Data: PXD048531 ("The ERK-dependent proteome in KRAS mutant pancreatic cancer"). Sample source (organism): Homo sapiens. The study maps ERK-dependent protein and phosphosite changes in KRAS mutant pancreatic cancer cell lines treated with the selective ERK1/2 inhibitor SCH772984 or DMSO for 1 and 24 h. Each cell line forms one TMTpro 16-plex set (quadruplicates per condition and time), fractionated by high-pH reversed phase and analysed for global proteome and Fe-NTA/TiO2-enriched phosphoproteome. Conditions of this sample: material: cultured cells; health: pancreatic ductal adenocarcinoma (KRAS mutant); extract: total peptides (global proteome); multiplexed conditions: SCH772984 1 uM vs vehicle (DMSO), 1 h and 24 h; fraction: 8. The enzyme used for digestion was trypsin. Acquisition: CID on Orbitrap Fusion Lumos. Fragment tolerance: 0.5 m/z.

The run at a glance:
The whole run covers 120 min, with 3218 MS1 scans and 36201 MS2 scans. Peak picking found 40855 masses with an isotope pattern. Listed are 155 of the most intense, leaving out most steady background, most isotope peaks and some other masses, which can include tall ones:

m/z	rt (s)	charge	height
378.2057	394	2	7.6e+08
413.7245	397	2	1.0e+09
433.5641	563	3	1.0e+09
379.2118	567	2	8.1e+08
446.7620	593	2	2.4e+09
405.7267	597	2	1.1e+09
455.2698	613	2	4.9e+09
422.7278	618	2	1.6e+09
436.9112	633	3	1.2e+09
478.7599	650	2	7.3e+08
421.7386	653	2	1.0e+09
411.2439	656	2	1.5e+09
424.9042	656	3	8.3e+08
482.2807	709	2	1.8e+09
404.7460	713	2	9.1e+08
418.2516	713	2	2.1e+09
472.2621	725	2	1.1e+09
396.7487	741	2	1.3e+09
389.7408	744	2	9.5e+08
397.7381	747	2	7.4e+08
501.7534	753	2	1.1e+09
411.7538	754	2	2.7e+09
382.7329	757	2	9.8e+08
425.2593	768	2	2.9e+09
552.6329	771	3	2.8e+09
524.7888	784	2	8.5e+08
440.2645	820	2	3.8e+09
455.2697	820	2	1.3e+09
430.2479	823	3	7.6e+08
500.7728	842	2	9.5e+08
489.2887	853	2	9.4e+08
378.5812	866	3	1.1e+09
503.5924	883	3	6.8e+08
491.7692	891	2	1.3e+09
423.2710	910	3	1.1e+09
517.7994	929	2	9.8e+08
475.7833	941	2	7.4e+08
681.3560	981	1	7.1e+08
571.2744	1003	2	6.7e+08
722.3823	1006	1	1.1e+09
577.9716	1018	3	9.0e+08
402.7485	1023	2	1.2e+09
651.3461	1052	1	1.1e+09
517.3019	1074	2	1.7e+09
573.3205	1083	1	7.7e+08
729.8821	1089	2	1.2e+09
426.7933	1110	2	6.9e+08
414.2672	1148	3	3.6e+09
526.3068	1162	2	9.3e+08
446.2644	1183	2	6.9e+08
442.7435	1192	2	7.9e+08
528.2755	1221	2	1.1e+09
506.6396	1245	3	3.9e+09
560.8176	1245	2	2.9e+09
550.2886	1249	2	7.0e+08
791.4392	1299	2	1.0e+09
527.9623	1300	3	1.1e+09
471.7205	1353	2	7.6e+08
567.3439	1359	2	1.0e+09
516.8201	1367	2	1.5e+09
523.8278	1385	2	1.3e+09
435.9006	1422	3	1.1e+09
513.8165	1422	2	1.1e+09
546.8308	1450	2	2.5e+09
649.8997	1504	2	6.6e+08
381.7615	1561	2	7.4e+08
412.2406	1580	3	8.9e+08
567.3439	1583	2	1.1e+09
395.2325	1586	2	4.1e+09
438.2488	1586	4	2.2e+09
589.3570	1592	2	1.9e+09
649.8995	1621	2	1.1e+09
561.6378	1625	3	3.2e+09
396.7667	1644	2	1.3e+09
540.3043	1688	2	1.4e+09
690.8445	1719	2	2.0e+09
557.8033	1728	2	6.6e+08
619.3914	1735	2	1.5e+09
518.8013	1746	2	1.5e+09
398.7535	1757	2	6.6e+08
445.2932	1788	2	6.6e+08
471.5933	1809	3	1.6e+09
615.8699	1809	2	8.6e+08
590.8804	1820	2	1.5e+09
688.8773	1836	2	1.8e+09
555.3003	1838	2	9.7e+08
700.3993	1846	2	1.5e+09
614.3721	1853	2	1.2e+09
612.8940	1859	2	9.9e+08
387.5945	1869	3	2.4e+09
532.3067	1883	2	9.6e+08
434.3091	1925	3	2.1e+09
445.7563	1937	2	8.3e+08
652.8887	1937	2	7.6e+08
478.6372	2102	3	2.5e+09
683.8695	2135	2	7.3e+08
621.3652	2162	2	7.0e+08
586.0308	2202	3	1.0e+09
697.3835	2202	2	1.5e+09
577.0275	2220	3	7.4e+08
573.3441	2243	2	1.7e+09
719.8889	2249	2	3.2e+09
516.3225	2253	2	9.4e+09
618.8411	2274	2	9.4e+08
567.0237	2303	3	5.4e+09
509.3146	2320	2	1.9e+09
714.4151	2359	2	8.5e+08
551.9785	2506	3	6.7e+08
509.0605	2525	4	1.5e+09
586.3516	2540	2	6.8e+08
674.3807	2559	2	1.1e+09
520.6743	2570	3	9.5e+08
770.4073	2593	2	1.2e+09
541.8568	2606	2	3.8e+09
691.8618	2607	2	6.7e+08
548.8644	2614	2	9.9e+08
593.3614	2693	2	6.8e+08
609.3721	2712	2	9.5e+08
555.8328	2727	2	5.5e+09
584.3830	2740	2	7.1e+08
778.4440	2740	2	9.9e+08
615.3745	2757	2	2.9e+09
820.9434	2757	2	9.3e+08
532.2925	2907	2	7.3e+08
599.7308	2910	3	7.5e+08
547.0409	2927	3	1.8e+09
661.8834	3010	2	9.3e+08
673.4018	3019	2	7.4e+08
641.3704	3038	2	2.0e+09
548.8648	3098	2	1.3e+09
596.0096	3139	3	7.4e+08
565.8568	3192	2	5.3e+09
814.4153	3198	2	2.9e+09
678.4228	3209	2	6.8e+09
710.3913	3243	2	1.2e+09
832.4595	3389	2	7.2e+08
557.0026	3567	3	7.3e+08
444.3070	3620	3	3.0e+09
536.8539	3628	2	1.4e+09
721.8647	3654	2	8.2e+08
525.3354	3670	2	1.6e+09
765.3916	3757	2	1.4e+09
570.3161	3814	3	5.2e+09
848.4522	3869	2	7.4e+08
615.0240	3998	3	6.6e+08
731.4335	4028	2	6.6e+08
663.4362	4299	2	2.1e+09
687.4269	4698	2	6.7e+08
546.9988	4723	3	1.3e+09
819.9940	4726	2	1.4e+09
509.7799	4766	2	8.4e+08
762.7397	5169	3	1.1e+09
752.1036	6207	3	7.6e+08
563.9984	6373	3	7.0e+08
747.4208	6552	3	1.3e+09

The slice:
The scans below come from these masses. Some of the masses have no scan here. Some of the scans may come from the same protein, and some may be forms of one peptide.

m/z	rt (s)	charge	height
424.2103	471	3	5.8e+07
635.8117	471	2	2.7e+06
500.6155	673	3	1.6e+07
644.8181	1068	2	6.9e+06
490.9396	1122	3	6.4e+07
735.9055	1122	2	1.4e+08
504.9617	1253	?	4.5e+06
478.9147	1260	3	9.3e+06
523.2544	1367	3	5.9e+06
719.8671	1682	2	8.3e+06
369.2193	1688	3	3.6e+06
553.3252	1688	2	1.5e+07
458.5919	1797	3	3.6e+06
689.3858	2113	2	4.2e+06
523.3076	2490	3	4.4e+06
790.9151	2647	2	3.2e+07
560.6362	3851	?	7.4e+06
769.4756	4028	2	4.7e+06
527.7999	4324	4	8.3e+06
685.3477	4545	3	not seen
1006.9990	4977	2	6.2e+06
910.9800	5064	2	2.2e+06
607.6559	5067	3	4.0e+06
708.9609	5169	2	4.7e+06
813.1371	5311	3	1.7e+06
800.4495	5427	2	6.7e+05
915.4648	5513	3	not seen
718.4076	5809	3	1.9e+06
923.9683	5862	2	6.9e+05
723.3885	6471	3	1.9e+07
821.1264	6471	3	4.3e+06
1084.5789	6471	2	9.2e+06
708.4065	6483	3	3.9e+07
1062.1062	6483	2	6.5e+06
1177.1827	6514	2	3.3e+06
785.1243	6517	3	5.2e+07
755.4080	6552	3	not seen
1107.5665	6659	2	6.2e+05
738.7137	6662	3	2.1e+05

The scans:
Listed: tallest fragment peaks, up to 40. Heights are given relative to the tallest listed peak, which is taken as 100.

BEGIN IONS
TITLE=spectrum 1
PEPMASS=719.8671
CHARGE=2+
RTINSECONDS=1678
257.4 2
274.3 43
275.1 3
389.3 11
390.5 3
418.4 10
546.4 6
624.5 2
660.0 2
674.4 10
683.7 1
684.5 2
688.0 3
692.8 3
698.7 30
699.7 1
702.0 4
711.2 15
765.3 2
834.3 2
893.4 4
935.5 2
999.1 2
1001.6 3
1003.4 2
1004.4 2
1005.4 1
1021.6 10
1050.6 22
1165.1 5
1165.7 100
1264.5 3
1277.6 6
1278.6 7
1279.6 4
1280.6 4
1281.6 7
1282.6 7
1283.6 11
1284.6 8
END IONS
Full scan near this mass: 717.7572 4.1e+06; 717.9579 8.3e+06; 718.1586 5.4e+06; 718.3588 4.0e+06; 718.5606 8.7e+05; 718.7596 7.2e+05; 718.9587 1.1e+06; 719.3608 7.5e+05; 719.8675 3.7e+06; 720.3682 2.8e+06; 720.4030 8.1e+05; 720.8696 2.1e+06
Top candidate: (tmtpro)-IQQC(cam)TDDVR (99%)
Ion assignments: b7 at 1165.7 | y2 at 274.3 | b6 at 1050.6 | prec-H2O++ at 711.2 | y3 at 389.3 | b1 at 418.4 | y8 at 1021.6 | b3 at 674.4 | b2 at 546.4 | y7 at 893.4 | b8 at 1264.5 | y2-NH3 at 257.4 | b5 at 935.5 | y8-NH3 at 1004.4 | y8-NH3 isotope at 1005.4

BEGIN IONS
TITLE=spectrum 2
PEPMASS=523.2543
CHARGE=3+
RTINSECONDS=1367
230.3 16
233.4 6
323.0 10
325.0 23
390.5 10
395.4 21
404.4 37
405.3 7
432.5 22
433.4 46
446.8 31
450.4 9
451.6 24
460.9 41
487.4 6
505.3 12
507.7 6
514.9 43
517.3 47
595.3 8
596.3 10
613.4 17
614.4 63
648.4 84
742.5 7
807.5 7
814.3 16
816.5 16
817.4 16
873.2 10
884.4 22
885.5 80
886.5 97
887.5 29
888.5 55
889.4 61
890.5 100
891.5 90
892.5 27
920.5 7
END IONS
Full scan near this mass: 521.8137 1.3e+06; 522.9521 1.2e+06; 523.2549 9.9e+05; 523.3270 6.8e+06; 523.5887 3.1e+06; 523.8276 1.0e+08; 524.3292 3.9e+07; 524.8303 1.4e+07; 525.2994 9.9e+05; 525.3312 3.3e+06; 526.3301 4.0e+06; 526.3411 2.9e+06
Top candidate: (tmtpro)-HDSYIPC(cam)SER (90%)
Ion assignments: y5 at 648.4 | prec-H2O+++ at 517.3 | b5++ at 460.9 | b4++ at 404.4 | y5++ at 325.0 | b3++ at 323.0 | b5 at 920.5 | b4 at 807.5

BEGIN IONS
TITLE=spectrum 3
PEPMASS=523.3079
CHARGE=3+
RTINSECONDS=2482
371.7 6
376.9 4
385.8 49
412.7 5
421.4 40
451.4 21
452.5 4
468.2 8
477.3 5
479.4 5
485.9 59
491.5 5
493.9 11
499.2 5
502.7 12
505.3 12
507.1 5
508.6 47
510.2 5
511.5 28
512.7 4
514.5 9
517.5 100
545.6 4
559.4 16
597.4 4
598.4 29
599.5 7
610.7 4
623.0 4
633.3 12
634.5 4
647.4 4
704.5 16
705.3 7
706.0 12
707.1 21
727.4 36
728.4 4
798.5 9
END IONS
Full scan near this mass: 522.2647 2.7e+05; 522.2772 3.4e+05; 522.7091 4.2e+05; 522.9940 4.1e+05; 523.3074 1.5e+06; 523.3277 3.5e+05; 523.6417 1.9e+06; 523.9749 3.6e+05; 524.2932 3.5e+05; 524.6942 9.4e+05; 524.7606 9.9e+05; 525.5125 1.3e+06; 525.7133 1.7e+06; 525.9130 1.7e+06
Top candidate: (tmtpro)-LTNHAEFK(tmtpro) (80%)
Ion assignments: prec-H2O+++ at 517.5 | b6++ at 485.9 | b4++ at 385.8 | b5++ at 421.4 | y3 at 727.4 | y2 at 598.4 | y1 at 451.4 | b7++ at 559.4 | b3 at 633.3 | y4 at 798.5 | y5++ at 468.2 | y2 isotope at 599.5 | b3 isotope at 634.5 | y1 isotope at 452.5 | y3 isotope at 728.4

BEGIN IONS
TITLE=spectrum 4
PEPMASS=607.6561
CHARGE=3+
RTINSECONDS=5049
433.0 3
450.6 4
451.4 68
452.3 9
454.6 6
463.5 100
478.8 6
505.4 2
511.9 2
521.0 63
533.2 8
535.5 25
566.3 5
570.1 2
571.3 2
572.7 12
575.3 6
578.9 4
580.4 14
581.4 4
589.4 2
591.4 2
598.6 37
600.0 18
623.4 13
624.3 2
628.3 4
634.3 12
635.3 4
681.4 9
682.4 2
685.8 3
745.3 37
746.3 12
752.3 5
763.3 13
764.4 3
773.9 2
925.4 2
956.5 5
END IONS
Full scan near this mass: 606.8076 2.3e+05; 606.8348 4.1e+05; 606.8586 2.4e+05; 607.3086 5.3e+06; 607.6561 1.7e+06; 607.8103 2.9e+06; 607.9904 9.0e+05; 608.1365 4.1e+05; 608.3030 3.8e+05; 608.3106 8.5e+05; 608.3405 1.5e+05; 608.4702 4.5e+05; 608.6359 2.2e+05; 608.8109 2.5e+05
Top candidate: (tmtpro)-AC(cam)FC(cam)LLEGDK(tmtpro) (99%)
Ion assignments: y1 at 451.4 | b6++ at 535.5 | b7++ at 600.0 | y3 at 623.4 | y8-H2O++ at 634.3 | y1 isotope at 452.3 | b5++ at 478.8 | y2 at 566.3 | b5 at 956.5 | b8++ at 628.3 | y3 isotope at 624.3

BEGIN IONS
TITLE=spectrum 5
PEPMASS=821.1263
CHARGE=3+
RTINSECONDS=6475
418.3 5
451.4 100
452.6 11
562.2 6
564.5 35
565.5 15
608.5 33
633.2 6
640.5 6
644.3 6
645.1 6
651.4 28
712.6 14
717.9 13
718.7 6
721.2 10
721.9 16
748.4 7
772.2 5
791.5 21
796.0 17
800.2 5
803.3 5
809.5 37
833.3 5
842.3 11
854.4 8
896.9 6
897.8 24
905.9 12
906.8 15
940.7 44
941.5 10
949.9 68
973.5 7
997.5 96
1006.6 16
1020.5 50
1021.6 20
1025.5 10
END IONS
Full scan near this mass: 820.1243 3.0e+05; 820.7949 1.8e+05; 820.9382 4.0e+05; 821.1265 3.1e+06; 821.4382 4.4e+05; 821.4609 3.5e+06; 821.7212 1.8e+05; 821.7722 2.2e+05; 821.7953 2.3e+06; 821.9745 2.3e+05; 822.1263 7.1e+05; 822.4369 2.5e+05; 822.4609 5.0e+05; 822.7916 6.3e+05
Top candidate: (tmtpro)-LFPNMLPSTFETQSLK(tmtpro) (90%)
Ion assignments: y1 at 451.4 | b14++ at 949.9 | b6 at 1020.5 | y2 at 564.5 | y3 at 651.4 | b11++ at 791.5 | b6 isotope at 1021.6 | y10-H2O++ at 712.6 | b10-H2O++ at 717.9 | b13++ at 905.9 | b12++ at 842.3 | b13-H2O++ at 896.9 | b1 at 418.3

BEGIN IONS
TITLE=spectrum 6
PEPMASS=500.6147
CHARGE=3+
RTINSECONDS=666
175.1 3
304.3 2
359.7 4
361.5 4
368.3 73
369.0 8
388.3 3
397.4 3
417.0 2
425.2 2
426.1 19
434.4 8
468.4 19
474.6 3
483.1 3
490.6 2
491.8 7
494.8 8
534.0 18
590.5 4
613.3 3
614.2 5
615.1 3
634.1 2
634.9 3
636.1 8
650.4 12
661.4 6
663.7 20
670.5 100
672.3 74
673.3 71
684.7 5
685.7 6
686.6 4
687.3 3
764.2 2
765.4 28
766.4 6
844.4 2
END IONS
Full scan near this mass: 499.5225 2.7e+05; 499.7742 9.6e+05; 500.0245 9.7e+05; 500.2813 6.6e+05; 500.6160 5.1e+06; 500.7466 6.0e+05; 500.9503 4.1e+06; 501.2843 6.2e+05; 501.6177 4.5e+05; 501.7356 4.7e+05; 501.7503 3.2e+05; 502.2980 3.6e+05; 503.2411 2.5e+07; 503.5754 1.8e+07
Top candidate: (tmtpro)-ESEDQK(tmtpro)R (99%)
Ion assignments: y3++ at 368.3 | b4 at 765.4 | b6++ at 663.7 | y4++ at 426.1 | y6++ at 534.0 | b3 at 650.4 | prec-H2O+++ at 494.8 | b1 at 434.4 | b4 isotope at 766.4 | y2-NH3 at 590.5 | y1 at 175.1 | y2++ at 304.3

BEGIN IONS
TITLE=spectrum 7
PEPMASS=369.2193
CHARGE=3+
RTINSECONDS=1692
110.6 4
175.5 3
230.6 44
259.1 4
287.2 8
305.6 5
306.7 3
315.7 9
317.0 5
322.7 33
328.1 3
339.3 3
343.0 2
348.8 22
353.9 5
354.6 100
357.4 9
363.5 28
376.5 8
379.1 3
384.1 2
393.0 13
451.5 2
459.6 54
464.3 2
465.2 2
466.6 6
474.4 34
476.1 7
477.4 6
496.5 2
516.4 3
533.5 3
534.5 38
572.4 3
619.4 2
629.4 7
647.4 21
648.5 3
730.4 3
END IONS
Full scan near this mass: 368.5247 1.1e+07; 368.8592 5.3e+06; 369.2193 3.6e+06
Top candidate: (tmtpro)-ATGLHFR (99%)
Ion assignments: y3 at 459.6 | b3 at 534.5 | y2 at 322.7 | prec-H2O+++ at 363.5 | b4 at 647.4 | b5++ at 393.0 | y5++ or b4-H2O++ at 315.7 | b1 at 376.5 | b6++ at 466.6 | b2 at 477.4 | b3-H2O at 516.4 | y6 at 730.4 | y4 at 572.4 | b4 isotope at 648.5

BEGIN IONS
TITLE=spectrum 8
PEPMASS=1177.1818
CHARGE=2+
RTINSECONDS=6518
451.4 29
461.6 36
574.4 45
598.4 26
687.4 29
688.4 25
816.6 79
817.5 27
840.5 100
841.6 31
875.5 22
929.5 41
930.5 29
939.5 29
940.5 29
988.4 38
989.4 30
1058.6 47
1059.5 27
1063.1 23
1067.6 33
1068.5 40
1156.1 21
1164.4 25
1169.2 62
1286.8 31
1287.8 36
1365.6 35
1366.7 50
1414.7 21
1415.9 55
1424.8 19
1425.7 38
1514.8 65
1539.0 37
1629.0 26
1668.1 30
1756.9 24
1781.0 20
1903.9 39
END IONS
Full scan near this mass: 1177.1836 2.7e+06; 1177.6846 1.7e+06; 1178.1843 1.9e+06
Top candidate: (tmtpro)-GVLLEIEDLQVNQFK(tmtpro) (99%)
Ion assignments: y4 at 840.5 | b5 at 816.6 | b7 at 1058.6 | b3 at 574.4 | b6 at 929.5 | y6 at 1067.6 | b9 at 1286.8 | y4 isotope at 841.6 | b4 at 687.4 | y5 at 939.5 | b6 isotope at 930.5 | y1 at 451.4 | b7 isotope at 1059.5 | b5 isotope at 817.5 | y2 at 598.4 | b10 at 1414.7 | y9 at 1424.8

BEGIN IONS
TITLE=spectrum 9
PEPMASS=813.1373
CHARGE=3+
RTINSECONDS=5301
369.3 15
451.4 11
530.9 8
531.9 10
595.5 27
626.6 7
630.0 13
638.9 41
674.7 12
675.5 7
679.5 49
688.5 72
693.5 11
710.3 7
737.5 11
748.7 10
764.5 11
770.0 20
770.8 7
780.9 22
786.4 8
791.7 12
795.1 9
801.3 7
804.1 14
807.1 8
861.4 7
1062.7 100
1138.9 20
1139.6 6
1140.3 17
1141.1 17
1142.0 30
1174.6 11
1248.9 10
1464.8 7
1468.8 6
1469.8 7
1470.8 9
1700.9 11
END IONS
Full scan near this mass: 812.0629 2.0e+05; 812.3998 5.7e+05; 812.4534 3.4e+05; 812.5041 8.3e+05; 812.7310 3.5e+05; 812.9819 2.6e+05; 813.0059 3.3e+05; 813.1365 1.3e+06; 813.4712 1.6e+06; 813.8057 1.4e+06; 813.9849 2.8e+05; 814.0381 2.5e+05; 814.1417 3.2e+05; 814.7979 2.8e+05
Top candidate: (tmtpro)-K(tmtpro)PLLESVPYEEALANR (90%)
Ion assignments: y9 at 1062.7 | b7++ at 688.5 | b7-H2O++ at 679.5 | b6++ at 638.9 | b5++ at 595.5 | b1++ at 369.3 | y15 at 1700.9 | y9++ at 531.9 | y11 or a6 at 1248.9 | b4++ at 530.9

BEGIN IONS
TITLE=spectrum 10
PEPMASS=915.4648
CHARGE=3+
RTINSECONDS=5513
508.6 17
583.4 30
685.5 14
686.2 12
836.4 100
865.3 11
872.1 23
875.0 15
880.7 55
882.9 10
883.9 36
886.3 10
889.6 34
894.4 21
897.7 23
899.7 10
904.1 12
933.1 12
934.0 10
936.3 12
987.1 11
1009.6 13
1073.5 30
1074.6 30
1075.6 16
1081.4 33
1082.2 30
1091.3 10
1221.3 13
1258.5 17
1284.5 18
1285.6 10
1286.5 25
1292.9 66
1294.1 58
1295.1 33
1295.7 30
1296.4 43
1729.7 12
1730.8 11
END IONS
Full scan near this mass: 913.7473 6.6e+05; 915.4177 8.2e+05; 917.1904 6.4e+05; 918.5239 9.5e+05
Top candidate: (tmtpro)-YDK(tmtpro)PQ(deam)EWDAQFFNYQR (45%); (tmtpro)-YDK(tmtpro)PQEWDAQFFNYQR selected as M+1 (10%)
A deamidated peptide is hard to tell from a heavier isotope of the unmodified one.
Ion assignments (best match): b8++ at 836.4 | y14++ at 1081.4 | b2 at 583.4 | y8 at 1073.5 | b9++ at 872.1 | b3++ at 508.6 | b11++ at 1009.6 | b10++ at 936.3 | y13 at 1729.7 | b6++ at 686.2 | y13 isotope at 1730.8 | y13++ at 865.3

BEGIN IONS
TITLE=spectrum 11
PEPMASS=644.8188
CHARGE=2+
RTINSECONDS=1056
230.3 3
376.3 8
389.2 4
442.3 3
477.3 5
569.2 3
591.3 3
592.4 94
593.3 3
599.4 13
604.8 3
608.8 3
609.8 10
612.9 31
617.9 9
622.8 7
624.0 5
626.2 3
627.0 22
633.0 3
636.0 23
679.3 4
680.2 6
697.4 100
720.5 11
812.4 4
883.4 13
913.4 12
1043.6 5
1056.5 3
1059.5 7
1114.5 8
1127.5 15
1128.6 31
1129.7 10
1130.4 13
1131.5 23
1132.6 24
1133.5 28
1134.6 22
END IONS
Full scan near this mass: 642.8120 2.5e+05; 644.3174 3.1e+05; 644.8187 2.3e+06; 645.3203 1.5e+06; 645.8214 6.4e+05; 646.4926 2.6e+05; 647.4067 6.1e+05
Top candidate: (tmtpro)-ATDQYC(cam)AR (99%)
Ion assignments: y5 at 697.4 | b3 at 592.4 | prec-H2O++ at 636.0 | b5 at 883.4 | y7 at 913.4 | b4 at 720.5 | b1 at 376.3 | b7 at 1114.5 | b2 at 477.3 | b6 at 1043.6 | y3-NH3 at 389.2 | y6 at 812.4 | y5-H2O at 679.3 | y4 at 569.2 | b3 isotope at 593.3

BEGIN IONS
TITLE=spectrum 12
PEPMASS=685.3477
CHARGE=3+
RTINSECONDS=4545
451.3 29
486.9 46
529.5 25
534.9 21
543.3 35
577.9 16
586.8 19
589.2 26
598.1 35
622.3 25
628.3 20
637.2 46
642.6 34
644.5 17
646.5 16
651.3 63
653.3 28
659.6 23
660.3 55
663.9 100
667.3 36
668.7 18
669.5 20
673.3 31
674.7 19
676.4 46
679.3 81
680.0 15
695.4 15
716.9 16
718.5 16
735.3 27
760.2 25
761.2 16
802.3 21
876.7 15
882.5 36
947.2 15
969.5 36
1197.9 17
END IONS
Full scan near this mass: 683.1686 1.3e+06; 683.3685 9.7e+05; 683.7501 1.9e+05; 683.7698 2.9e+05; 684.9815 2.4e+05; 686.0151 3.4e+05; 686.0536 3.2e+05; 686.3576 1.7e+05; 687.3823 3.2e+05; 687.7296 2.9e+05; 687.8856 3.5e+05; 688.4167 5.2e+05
Top candidate: (tmtpro)-WHTQDLSFLSSSADR (95%)
Ion assignments: prec-H2O+++ at 679.3 | b8-H2O++ at 651.3 | b8++ at 660.3 | b5++ at 486.9 | y9 at 969.5 | y8 at 882.5 | b6++ at 543.3 | y7 at 735.3 | y6 at 622.3 | b2 at 628.3 | b7++ at 586.8 | b9++ at 716.9 | b7-H2O++ at 577.9

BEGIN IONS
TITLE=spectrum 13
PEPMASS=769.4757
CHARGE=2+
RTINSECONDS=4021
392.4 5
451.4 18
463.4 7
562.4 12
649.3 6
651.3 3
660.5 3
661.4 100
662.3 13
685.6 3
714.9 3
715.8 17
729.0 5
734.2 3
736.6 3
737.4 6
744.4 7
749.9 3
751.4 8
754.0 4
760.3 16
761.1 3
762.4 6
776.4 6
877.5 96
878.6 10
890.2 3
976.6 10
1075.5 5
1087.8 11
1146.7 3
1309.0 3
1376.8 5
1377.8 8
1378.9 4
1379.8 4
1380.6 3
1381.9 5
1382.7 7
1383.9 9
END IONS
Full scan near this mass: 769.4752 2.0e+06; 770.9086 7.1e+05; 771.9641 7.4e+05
Top candidate: (tmtpro)-SAVSLDPIK(tmtpro) (99%)
Ion assignments: y3 at 661.4 | b6 at 877.5 | y1 at 451.4 | prec-H2O++ at 760.3 | y3 isotope at 662.3 | b3 at 562.4 | b8 at 1087.8 | y6 at 976.6 | b6 isotope at 878.6 | b2 at 463.4 | b5-H2O at 744.4 | b4 at 649.3 | y4 at 776.4 | b5 at 762.4 | y8 at 1146.7

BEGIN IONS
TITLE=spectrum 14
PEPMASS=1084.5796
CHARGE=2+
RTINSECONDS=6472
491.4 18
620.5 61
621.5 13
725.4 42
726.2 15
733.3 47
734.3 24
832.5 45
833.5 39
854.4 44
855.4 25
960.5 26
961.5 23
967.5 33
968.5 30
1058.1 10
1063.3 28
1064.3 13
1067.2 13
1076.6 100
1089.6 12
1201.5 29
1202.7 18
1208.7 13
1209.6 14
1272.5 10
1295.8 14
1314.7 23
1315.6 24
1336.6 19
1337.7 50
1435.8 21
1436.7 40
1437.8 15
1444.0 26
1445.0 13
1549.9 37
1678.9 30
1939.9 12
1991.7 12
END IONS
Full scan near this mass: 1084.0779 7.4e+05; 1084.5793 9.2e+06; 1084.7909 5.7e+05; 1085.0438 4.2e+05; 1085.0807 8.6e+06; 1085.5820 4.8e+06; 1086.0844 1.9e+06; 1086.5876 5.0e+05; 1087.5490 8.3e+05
Top candidate: (tmtpro)-GEEIVQQLIENSTTFR (99%)
Ion assignments: prec-NH3++ at 1076.6 | b3 at 620.5 | b4 at 733.3 | b5 at 832.5 | y7 at 854.4 | y6 at 725.4 | y8 at 967.5 | b8 at 1201.5 | b10 at 1444.0 | b6 at 960.5 | y7 isotope at 855.4 | b4 isotope at 734.3 | b9 isotope at 1315.6 | b9 at 1314.7 | y12 at 1435.8 | y11 at 1336.6 | b2 at 491.4 | b8 isotope at 1202.7 | y6 isotope at 726.2 | b3 isotope at 621.5 | y10 at 1208.7 | b10 isotope at 1445.0

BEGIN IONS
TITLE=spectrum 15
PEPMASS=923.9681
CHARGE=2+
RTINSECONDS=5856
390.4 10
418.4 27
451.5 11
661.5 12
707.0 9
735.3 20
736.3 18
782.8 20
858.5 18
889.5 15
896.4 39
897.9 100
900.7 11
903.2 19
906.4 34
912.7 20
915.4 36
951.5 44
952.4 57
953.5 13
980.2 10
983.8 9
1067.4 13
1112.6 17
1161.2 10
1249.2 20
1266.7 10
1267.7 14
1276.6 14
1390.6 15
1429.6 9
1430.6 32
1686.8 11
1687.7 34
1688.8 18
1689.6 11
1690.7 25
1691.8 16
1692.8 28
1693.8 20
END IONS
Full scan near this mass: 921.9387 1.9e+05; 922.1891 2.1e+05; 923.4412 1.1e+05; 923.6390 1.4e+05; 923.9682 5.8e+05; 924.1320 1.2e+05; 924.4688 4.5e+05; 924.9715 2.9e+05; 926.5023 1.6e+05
Top candidate: (tmtpro)-LYSIDSEYNPWR (90%)
Ion assignments: y7 at 951.5 | b5 at 896.4 | b1 at 418.4 | y5 at 735.3 | b7 at 1112.6 | a1 at 390.4 | y10 at 1266.7 | y11 at 1429.6

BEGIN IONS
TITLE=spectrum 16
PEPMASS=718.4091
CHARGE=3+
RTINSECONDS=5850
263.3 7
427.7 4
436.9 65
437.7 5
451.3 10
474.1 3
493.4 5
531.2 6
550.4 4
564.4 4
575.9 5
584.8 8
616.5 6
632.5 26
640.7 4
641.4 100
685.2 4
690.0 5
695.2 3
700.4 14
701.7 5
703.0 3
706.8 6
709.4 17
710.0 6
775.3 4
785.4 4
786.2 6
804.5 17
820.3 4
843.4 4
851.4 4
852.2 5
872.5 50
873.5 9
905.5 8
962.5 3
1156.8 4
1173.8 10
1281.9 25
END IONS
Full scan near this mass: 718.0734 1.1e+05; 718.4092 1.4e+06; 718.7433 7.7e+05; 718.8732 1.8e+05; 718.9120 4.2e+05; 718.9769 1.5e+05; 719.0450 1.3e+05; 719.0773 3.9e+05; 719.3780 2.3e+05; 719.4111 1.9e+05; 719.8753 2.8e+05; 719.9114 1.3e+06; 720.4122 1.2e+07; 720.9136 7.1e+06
Top candidate: (tmtpro)-FDELSASNLPPNLK(tmtpro) (99%)
Ion assignments: b9++ at 641.4 | y5++ at 436.9 | y5 at 872.5 | b9-H2O++ at 632.5 | b9 at 1281.9 | y1 at 451.3 | y5 isotope at 873.5 | b8++ or y8-H2O++ at 584.8 | b8-H2O++ at 575.9 | y6++ at 493.4 | b10++ at 690.0 | y13++ at 851.4 | y4 at 775.3 | y7++ at 550.4 | y2 at 564.4

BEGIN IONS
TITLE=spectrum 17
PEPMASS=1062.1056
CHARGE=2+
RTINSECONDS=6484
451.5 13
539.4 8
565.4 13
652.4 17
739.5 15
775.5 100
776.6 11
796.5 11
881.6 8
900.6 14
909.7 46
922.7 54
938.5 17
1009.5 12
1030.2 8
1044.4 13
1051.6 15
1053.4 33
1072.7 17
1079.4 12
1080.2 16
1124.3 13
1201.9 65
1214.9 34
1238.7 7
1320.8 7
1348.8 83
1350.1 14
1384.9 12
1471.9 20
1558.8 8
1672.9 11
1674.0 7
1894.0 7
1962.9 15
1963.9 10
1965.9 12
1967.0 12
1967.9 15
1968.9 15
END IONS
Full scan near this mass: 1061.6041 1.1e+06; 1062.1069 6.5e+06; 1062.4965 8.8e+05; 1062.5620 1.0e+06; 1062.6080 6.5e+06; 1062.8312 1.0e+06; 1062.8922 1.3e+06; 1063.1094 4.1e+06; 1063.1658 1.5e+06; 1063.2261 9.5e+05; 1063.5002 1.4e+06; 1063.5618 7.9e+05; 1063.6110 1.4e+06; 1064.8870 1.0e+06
Top candidate: (tmtpro)-SFLSGLYEFPLNK(tmtpro) (99%)
Ion assignments: y4 at 775.5 | b9 at 1348.8 | b8 at 1201.9 | y5 at 922.7 | b6 at 909.7 | y7 at 1214.9 | prec-H2O++ at 1053.4 | y10 at 1471.9 | b3 at 652.4 | b7 at 1072.7 | b4 at 739.5 | y6 at 1051.6 | y1 at 451.5 | y2 at 565.4 | y9 at 1384.9 | y4 isotope at 776.6 | b5 at 796.5 | b12 at 1672.9 | a6 at 881.6 | b2 at 539.4 | b11 at 1558.8 | b12 isotope at 1674.0 | a9 at 1320.8

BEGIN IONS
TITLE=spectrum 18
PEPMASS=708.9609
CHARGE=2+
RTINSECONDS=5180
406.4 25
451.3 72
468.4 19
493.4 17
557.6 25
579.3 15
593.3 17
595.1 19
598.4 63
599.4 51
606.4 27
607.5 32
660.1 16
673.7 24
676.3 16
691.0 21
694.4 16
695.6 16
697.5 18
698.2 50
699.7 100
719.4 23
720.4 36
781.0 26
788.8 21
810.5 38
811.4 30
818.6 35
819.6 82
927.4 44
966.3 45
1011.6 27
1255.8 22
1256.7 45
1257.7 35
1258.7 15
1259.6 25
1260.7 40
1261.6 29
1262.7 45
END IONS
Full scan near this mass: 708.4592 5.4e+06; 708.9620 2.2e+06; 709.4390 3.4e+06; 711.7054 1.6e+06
Top candidate: no reliable match

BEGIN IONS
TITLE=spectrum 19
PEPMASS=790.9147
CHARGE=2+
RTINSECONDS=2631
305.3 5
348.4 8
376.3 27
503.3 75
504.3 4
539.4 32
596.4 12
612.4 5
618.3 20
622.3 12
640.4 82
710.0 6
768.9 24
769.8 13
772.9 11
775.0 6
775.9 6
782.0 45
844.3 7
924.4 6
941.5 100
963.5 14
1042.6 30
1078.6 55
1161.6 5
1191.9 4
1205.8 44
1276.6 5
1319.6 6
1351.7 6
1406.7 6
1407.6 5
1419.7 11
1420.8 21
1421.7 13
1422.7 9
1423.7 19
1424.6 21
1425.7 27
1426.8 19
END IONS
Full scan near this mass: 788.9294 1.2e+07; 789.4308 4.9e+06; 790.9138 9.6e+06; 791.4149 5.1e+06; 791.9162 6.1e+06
Top candidate: (tmtpro)-AYTPPEDLQSR (99%)
Ion assignments: y8 at 941.5 | b3 at 640.4 | y4 at 503.3 | b7 at 1078.6 | prec-H2O++ at 782.0 | y10 at 1205.8 | b2 at 539.4 | y9 at 1042.6 | b1 at 376.3 | y5 at 618.3 | b6 at 963.5 | b3-H2O at 622.3 | a1 at 348.4 | y7 at 844.3 | b10 at 1406.7 | b9 at 1319.6 | y8-NH3 at 924.4 | a3 at 612.4 | b10 isotope at 1407.6 | y4 isotope at 504.3

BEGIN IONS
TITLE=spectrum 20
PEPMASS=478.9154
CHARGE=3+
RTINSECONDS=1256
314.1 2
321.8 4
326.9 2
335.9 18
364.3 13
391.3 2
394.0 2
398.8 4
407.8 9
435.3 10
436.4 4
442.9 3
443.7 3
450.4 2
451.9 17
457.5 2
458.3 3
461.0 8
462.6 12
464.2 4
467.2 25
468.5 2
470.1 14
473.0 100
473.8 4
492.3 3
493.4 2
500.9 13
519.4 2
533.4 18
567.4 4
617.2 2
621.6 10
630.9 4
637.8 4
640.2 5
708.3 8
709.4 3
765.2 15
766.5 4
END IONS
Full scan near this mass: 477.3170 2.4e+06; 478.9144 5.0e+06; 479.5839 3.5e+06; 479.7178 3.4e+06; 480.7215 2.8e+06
Top candidate: (tmtpro)-LDHGSGEPYR (99%)
Ion assignments: prec-H2O+++ at 473.0 | b3++ at 335.9 | b2 at 533.4 | y8++ at 451.9 | y7 at 765.2 | b4++ at 364.3 | b7++ at 500.9 | y3 at 435.3 | b5++ at 407.8 | y6 at 708.3 | b9++ at 630.9

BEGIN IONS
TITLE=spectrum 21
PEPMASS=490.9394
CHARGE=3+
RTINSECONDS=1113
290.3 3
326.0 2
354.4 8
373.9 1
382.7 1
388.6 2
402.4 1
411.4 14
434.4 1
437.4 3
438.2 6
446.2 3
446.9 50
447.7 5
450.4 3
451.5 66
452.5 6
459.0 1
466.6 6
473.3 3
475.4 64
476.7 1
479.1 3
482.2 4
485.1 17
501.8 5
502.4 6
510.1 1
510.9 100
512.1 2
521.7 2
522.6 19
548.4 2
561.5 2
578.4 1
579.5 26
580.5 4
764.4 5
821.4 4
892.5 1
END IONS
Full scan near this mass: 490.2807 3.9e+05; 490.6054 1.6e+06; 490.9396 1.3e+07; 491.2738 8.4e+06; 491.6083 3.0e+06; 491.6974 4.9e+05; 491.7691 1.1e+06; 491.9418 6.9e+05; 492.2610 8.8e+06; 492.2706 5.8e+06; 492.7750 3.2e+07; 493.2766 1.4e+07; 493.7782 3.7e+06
Top candidate: (tmtpro)-ENSEGAGAK(tmtpro) (99%)
Ion assignments: b8++ at 510.9 | y1 at 451.5 | b7++ at 475.4 | b6++ at 446.9 | y3 at 579.5 | y2 at 522.6 | prec-H2O+++ at 485.1 | b5++ at 411.4 | y5++ at 354.4 | y1 isotope at 452.5 | b4 at 764.4 | y3 isotope at 580.5 | b5 at 821.4 | y3++ at 290.3 | y4++ at 326.0 | b6 at 892.5

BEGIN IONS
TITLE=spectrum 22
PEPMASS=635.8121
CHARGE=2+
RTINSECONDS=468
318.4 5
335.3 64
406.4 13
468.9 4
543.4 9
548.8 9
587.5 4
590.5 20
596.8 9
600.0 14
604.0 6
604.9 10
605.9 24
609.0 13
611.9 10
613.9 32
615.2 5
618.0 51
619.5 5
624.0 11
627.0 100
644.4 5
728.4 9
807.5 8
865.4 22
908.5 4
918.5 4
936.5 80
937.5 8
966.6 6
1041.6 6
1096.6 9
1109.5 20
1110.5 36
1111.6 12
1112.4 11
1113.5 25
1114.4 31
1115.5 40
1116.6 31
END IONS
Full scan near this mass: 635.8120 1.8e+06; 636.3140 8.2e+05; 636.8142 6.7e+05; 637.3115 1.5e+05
Top candidate: (tmtpro)-THTYEC(cam)R (99%)
Ion assignments: prec-H2O++ at 627.0 | b5 at 936.5 | y2 at 335.3 | y6 at 865.4 | b1 at 406.4 | y5 at 728.4 | b6++ at 548.8 | b2 at 543.4 | b6 at 1096.6 | b5 isotope at 937.5 | b4 at 807.5 | b3 at 644.4 | b5++ at 468.9 | b5-H2O at 918.5 | a5 at 908.5

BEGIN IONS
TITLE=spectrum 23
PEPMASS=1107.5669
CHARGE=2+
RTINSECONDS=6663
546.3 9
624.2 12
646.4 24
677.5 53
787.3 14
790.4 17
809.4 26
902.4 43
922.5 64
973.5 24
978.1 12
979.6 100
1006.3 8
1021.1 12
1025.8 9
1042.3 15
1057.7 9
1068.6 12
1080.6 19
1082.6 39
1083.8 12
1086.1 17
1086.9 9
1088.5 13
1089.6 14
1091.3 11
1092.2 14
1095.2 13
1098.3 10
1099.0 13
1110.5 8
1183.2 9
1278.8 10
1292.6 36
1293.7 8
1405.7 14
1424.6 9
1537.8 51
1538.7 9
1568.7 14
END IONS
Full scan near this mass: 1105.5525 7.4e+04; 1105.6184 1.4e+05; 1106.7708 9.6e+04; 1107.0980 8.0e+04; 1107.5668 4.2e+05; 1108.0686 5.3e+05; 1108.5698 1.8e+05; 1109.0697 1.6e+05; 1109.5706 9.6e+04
Top candidate: (tmtpro)-GQGVYLGMPGC(cam)LPVYDAL (90%)
Ion assignments: b7 at 979.6 | b6 at 922.5 | y6 at 677.5 | b12 at 1537.8 | a8 at 1082.6 | y12 at 1292.6 | b5 at 809.4 | b4 at 646.4 | y7 at 790.4 | y14 at 1568.7 | y13 at 1405.7 | b11 at 1424.6 | b12 isotope at 1538.7 | y12 isotope at 1293.7 | b8 at 1110.5

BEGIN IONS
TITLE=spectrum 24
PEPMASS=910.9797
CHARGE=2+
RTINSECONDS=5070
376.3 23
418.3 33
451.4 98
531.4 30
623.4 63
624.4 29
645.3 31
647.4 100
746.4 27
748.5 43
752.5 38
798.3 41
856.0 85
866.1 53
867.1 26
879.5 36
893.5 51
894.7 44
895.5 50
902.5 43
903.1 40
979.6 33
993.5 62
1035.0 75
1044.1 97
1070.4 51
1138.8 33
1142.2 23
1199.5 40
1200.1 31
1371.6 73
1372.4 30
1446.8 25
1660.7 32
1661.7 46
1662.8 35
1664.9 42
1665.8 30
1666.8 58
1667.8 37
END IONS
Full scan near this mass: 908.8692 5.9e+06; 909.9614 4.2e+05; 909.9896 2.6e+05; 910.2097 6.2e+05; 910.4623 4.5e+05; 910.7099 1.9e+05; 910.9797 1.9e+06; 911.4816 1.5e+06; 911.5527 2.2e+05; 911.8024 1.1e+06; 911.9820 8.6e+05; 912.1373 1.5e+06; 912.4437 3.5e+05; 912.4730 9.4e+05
Top candidate: (tmtpro)-AC(cam)FC(cam)LLEGDK(tmtpro) (90%)
Ion assignments: y1 at 451.4 | y3 at 623.4 | y4 at 752.5 | y7 at 1138.8 | y3 isotope at 624.4 | b1 at 376.3

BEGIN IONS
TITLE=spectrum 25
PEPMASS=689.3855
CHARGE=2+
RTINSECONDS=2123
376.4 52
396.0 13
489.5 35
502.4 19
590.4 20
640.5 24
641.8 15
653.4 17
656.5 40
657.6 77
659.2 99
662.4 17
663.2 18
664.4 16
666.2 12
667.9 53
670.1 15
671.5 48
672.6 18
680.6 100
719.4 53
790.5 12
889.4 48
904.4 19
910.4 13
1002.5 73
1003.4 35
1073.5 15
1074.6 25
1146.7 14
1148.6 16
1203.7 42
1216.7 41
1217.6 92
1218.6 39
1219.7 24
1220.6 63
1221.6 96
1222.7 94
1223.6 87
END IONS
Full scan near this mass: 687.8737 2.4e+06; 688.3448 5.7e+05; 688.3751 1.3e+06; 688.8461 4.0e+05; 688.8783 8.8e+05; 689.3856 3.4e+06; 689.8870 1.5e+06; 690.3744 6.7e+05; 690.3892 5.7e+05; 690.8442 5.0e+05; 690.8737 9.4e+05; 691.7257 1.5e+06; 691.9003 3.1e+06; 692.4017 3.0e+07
Top candidate: (tmtpro)-AITEANVAER (99%)
Ion assignments: prec-H2O++ at 680.6 | y6 at 659.2 | y9 at 1002.5 | b4 at 719.4 | y8 at 889.4 | b9 at 1203.7 | y9 isotope at 1003.4 | b8 at 1074.6 | b3 at 590.4 | b6 at 904.4 | b5 at 790.5

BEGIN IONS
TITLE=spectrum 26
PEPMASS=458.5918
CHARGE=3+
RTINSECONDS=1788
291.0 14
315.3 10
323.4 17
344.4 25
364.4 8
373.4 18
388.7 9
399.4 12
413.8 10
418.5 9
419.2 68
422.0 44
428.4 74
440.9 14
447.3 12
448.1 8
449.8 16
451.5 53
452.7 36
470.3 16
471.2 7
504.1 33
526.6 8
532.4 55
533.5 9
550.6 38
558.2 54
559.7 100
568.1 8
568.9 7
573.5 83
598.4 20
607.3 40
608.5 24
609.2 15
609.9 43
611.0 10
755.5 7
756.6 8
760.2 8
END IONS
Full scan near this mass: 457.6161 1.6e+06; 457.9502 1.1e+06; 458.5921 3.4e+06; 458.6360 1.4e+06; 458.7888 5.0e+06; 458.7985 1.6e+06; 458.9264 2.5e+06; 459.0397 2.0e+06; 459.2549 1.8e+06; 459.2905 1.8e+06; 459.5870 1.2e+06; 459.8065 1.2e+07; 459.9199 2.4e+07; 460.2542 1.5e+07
Top candidate: (tmtpro)-NIPFQAHSR (99%)
Ion assignments: b1 at 419.2 | b2 at 532.4 | y7++ at 422.0 | y5 at 598.4 | y6++ at 373.4 | y4 at 470.3 | y3 at 399.4 | b2 isotope at 533.5 | b4++ at 388.7

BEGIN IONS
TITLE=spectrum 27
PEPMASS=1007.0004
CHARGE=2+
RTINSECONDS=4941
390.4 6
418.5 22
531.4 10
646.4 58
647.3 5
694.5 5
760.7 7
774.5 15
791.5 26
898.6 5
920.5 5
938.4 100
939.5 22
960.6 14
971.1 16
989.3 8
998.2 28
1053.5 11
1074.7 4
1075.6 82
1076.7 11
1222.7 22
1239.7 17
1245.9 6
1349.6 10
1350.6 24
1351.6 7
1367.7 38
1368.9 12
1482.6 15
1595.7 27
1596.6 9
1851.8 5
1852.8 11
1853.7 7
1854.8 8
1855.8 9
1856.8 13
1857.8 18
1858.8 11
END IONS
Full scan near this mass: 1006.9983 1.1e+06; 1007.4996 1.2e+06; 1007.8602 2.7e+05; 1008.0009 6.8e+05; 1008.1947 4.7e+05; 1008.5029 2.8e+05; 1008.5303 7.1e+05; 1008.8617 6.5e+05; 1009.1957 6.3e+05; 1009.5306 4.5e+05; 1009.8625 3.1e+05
Top candidate: (tmtpro)-ILDQGEDFPASEMTR (99%)
Ion assignments: y8 at 938.4 | b7 at 1075.6 | b3 at 646.4 | y12 at 1367.7 | prec-H2O++ at 998.2 | y14 at 1595.7 | y7 at 791.5 | y12-NH3 at 1350.6 | b1 at 418.5 | b8 at 1222.7 | y8 isotope at 939.5 | y11 at 1239.7 | b4 at 774.5 | y13 at 1482.6 | b6 at 960.6 | y9 at 1053.5 | b7 isotope at 1076.7 | b2 at 531.4 | y12-H2O at 1349.6 | y14 isotope at 1596.6 | y12-NH3 isotope at 1351.6 | a1 at 390.4 | b3 isotope at 647.3 | y6 at 694.5 | y8-H2O at 920.5

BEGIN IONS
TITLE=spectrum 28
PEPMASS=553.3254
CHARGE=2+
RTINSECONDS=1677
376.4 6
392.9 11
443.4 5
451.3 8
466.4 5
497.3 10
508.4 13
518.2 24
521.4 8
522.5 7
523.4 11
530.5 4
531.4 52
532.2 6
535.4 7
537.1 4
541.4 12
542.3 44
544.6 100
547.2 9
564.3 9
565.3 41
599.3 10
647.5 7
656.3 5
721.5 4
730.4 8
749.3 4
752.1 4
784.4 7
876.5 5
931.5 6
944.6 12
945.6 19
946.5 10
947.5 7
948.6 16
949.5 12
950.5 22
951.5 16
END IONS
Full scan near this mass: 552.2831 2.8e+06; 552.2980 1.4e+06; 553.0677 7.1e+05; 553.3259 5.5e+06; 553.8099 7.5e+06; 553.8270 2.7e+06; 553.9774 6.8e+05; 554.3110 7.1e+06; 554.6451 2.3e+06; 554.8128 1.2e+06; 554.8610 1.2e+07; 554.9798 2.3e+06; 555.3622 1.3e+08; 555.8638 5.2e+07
Same neutral mass as scan 7, in a different charge state and at about the same time. The peaks in common include that scan's b1, b4, b5++ and y6.
Top candidate: (tmtpro)-ATGLHFR (80%)
Ion assignments: prec-H2O++ at 544.6 | b5++ at 392.9 | y6 at 730.4 | b5 at 784.4 | b4 at 647.5 | b6 at 931.5 | b1 at 376.4

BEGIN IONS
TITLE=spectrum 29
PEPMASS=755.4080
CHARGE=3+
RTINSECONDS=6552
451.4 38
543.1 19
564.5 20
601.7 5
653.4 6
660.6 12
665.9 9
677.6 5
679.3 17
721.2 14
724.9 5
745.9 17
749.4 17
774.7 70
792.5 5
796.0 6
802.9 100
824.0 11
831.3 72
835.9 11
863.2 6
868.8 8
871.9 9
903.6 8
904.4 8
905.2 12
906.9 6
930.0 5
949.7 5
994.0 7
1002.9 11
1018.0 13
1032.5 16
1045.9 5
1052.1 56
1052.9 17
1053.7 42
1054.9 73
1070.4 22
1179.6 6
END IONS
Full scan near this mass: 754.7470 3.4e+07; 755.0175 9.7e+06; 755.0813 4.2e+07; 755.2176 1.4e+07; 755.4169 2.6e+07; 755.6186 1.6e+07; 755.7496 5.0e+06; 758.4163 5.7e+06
Top candidate: not identified

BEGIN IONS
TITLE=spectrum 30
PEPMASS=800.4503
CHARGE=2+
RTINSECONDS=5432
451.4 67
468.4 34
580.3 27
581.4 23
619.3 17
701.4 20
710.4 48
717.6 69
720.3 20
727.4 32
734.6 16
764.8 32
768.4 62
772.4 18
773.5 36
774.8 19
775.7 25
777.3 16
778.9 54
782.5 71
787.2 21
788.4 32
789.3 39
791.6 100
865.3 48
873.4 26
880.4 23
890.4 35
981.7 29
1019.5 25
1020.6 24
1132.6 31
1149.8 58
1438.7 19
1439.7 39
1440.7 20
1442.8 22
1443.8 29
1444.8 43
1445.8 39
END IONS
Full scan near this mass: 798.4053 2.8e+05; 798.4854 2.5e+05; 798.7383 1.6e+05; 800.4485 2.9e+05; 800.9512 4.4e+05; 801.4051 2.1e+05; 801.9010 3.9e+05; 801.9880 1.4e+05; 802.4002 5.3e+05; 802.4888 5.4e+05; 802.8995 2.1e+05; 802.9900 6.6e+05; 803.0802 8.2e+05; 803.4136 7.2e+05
Top candidate: (tmtpro)-YLEYFEK(tmtpro) (99%)
Ion assignments: prec-H2O++ at 791.6 | y1 at 451.4 | b3 at 710.4 | y4 at 890.4 | b1 at 468.4 | y3 at 727.4 | y6 at 1132.6 | y2 at 580.3 | b4 at 873.4 | y5 at 1019.5 | b2 at 581.4

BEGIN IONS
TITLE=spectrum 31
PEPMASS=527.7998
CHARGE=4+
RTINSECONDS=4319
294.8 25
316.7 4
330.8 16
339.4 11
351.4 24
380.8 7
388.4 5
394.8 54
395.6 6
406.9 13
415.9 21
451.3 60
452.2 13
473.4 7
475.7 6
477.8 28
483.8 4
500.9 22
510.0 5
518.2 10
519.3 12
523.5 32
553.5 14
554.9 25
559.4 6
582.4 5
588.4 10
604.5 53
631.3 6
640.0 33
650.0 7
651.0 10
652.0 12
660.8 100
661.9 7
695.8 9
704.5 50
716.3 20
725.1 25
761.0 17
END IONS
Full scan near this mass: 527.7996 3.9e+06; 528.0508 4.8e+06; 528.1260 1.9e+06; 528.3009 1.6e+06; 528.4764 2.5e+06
Top candidate: (tmtpro)-FAHQLVYDELHK(tmtpro) (99%)
Ion assignments: y8++ at 660.8 | y1 at 451.3 | b4++ at 394.8 | y7++ at 604.5 | b9++ at 704.5 | b8++ at 640.0 | y9++ at 725.1 | y2++ at 294.8 | y6++ at 554.9 | y3++ at 351.4 | b6++ at 500.9 | y4++ at 415.9 | b10++ at 761.0 | b3++ at 330.8 | y2 at 588.4 | y5++ at 473.4 | b7++ at 582.4

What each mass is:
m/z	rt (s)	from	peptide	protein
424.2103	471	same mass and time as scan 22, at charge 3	(tmtpro)-THTYEC(cam)R	POLR2B
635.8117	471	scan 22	(tmtpro)-THTYEC(cam)R	POLR2B
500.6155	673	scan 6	(tmtpro)-ESEDQK(tmtpro)R	CHCHD3
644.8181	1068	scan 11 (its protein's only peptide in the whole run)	(tmtpro)-ATDQYC(cam)AR	COG1 (rests on one peptide)
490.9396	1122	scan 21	(tmtpro)-ENSEGAGAK(tmtpro)	PFDN2
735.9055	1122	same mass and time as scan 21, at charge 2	(tmtpro)-ENSEGAGAK(tmtpro)	PFDN2
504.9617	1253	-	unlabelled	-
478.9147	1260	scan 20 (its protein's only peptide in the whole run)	(tmtpro)-LDHGSGEPYR	TSC22D2 (rests on one peptide)
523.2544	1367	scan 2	(tmtpro)-HDSYIPC(cam)SER	GIT2
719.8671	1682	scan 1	(tmtpro)-IQQC(cam)TDDVR	COTL1
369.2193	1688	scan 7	(tmtpro)-ATGLHFR	IQGAP1 (or a close relative)
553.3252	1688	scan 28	(tmtpro)-ATGLHFR (uncertain)	IQGAP1 (or a close relative), if the peptide is right
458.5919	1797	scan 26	(tmtpro)-NIPFQAHSR	RBM19
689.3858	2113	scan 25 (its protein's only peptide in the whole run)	(tmtpro)-AITEANVAER	MAN2A2 (rests on one peptide)
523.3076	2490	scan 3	(tmtpro)-LTNHAEFK(tmtpro) (uncertain)	WDR47, if the peptide is right
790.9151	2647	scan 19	(tmtpro)-AYTPPEDLQSR	MRPL50
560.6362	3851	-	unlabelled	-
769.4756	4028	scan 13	(tmtpro)-SAVSLDPIK(tmtpro)	STRAP
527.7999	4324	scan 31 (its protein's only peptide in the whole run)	(tmtpro)-FAHQLVYDELHK(tmtpro)	MKLN1 (rests on one peptide)
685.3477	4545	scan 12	(tmtpro)-WHTQDLSFLSSSADR	WDR47
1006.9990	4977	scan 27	(tmtpro)-ILDQGEDFPASEMTR	ERP29
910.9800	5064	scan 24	(tmtpro)-AC(cam)FC(cam)LLEGDK(tmtpro)	CTR9
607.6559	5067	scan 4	(tmtpro)-AC(cam)FC(cam)LLEGDK(tmtpro)	CTR9
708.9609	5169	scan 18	unlabelled	-
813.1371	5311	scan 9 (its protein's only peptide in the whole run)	(tmtpro)-K(tmtpro)PLLESVPYEEALANR	PPP1R21 (rests on one peptide)
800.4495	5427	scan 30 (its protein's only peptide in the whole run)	(tmtpro)-YLEYFEK(tmtpro)	TTC13 (rests on one peptide)
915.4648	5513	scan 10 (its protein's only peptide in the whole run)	(tmtpro)-YDK(tmtpro)PQ(deam)EWDAQFFNYQR (only a guess)	MAN2A2, if the peptide is right (rests on one peptide)
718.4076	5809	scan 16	(tmtpro)-FDELSASNLPPNLK(tmtpro)	MRPL50
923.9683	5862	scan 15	(tmtpro)-LYSIDSEYNPWR	UBR3
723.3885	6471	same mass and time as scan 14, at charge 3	(tmtpro)-GEEIVQQLIENSTTFR	TRMT6
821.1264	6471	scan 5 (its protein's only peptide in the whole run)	(tmtpro)-LFPNMLPSTFETQSLK(tmtpro)	LETM1 (rests on one peptide)
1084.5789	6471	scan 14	(tmtpro)-GEEIVQQLIENSTTFR	TRMT6
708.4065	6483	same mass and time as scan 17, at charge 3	(tmtpro)-SFLSGLYEFPLNK(tmtpro)	TRMT6
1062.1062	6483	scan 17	(tmtpro)-SFLSGLYEFPLNK(tmtpro)	TRMT6
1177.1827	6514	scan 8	(tmtpro)-GVLLEIEDLQVNQFK(tmtpro)	IQGAP1
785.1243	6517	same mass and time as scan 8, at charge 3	(tmtpro)-GVLLEIEDLQVNQFK(tmtpro)	IQGAP1
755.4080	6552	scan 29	unlabelled	-
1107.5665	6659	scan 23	(tmtpro)-GQGVYLGMPGC(cam)LPVYDAL	ERP29
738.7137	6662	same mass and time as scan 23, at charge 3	(tmtpro)-GQGVYLGMPGC(cam)LPVYDAL	ERP29

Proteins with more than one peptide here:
- Scans 7 and 8: 2 peptides of Ras GTPase-activating-like protein IQGAP1 (IQGAP1, P46940). These scans cover residues 105-111 and 1572-1586 of its 1657 residues. 1 of the peptides could also come from a close relative. Scan 28 may belong here too.
- Scans 14 and 17: 2 peptides of tRNA (adenine(58)-N(1))-methyltransferase non-catalytic subunit TRM6 (TRMT6, Q9UJA5). These scans cover residues 121-136 and 249-261 of its 497 residues.
- Scans 16 and 19: 2 peptides of Large ribosomal subunit protein mL50 (MRPL50, Q8N5N7). These scans cover residues 59-69 and 140-153 of its 158 residues.
- Scans 23 and 27: 2 peptides of Endoplasmic reticulum resident protein 29 (ERP29, P30040). These scans cover residues 147-164 and 209-223 of its 261 residues.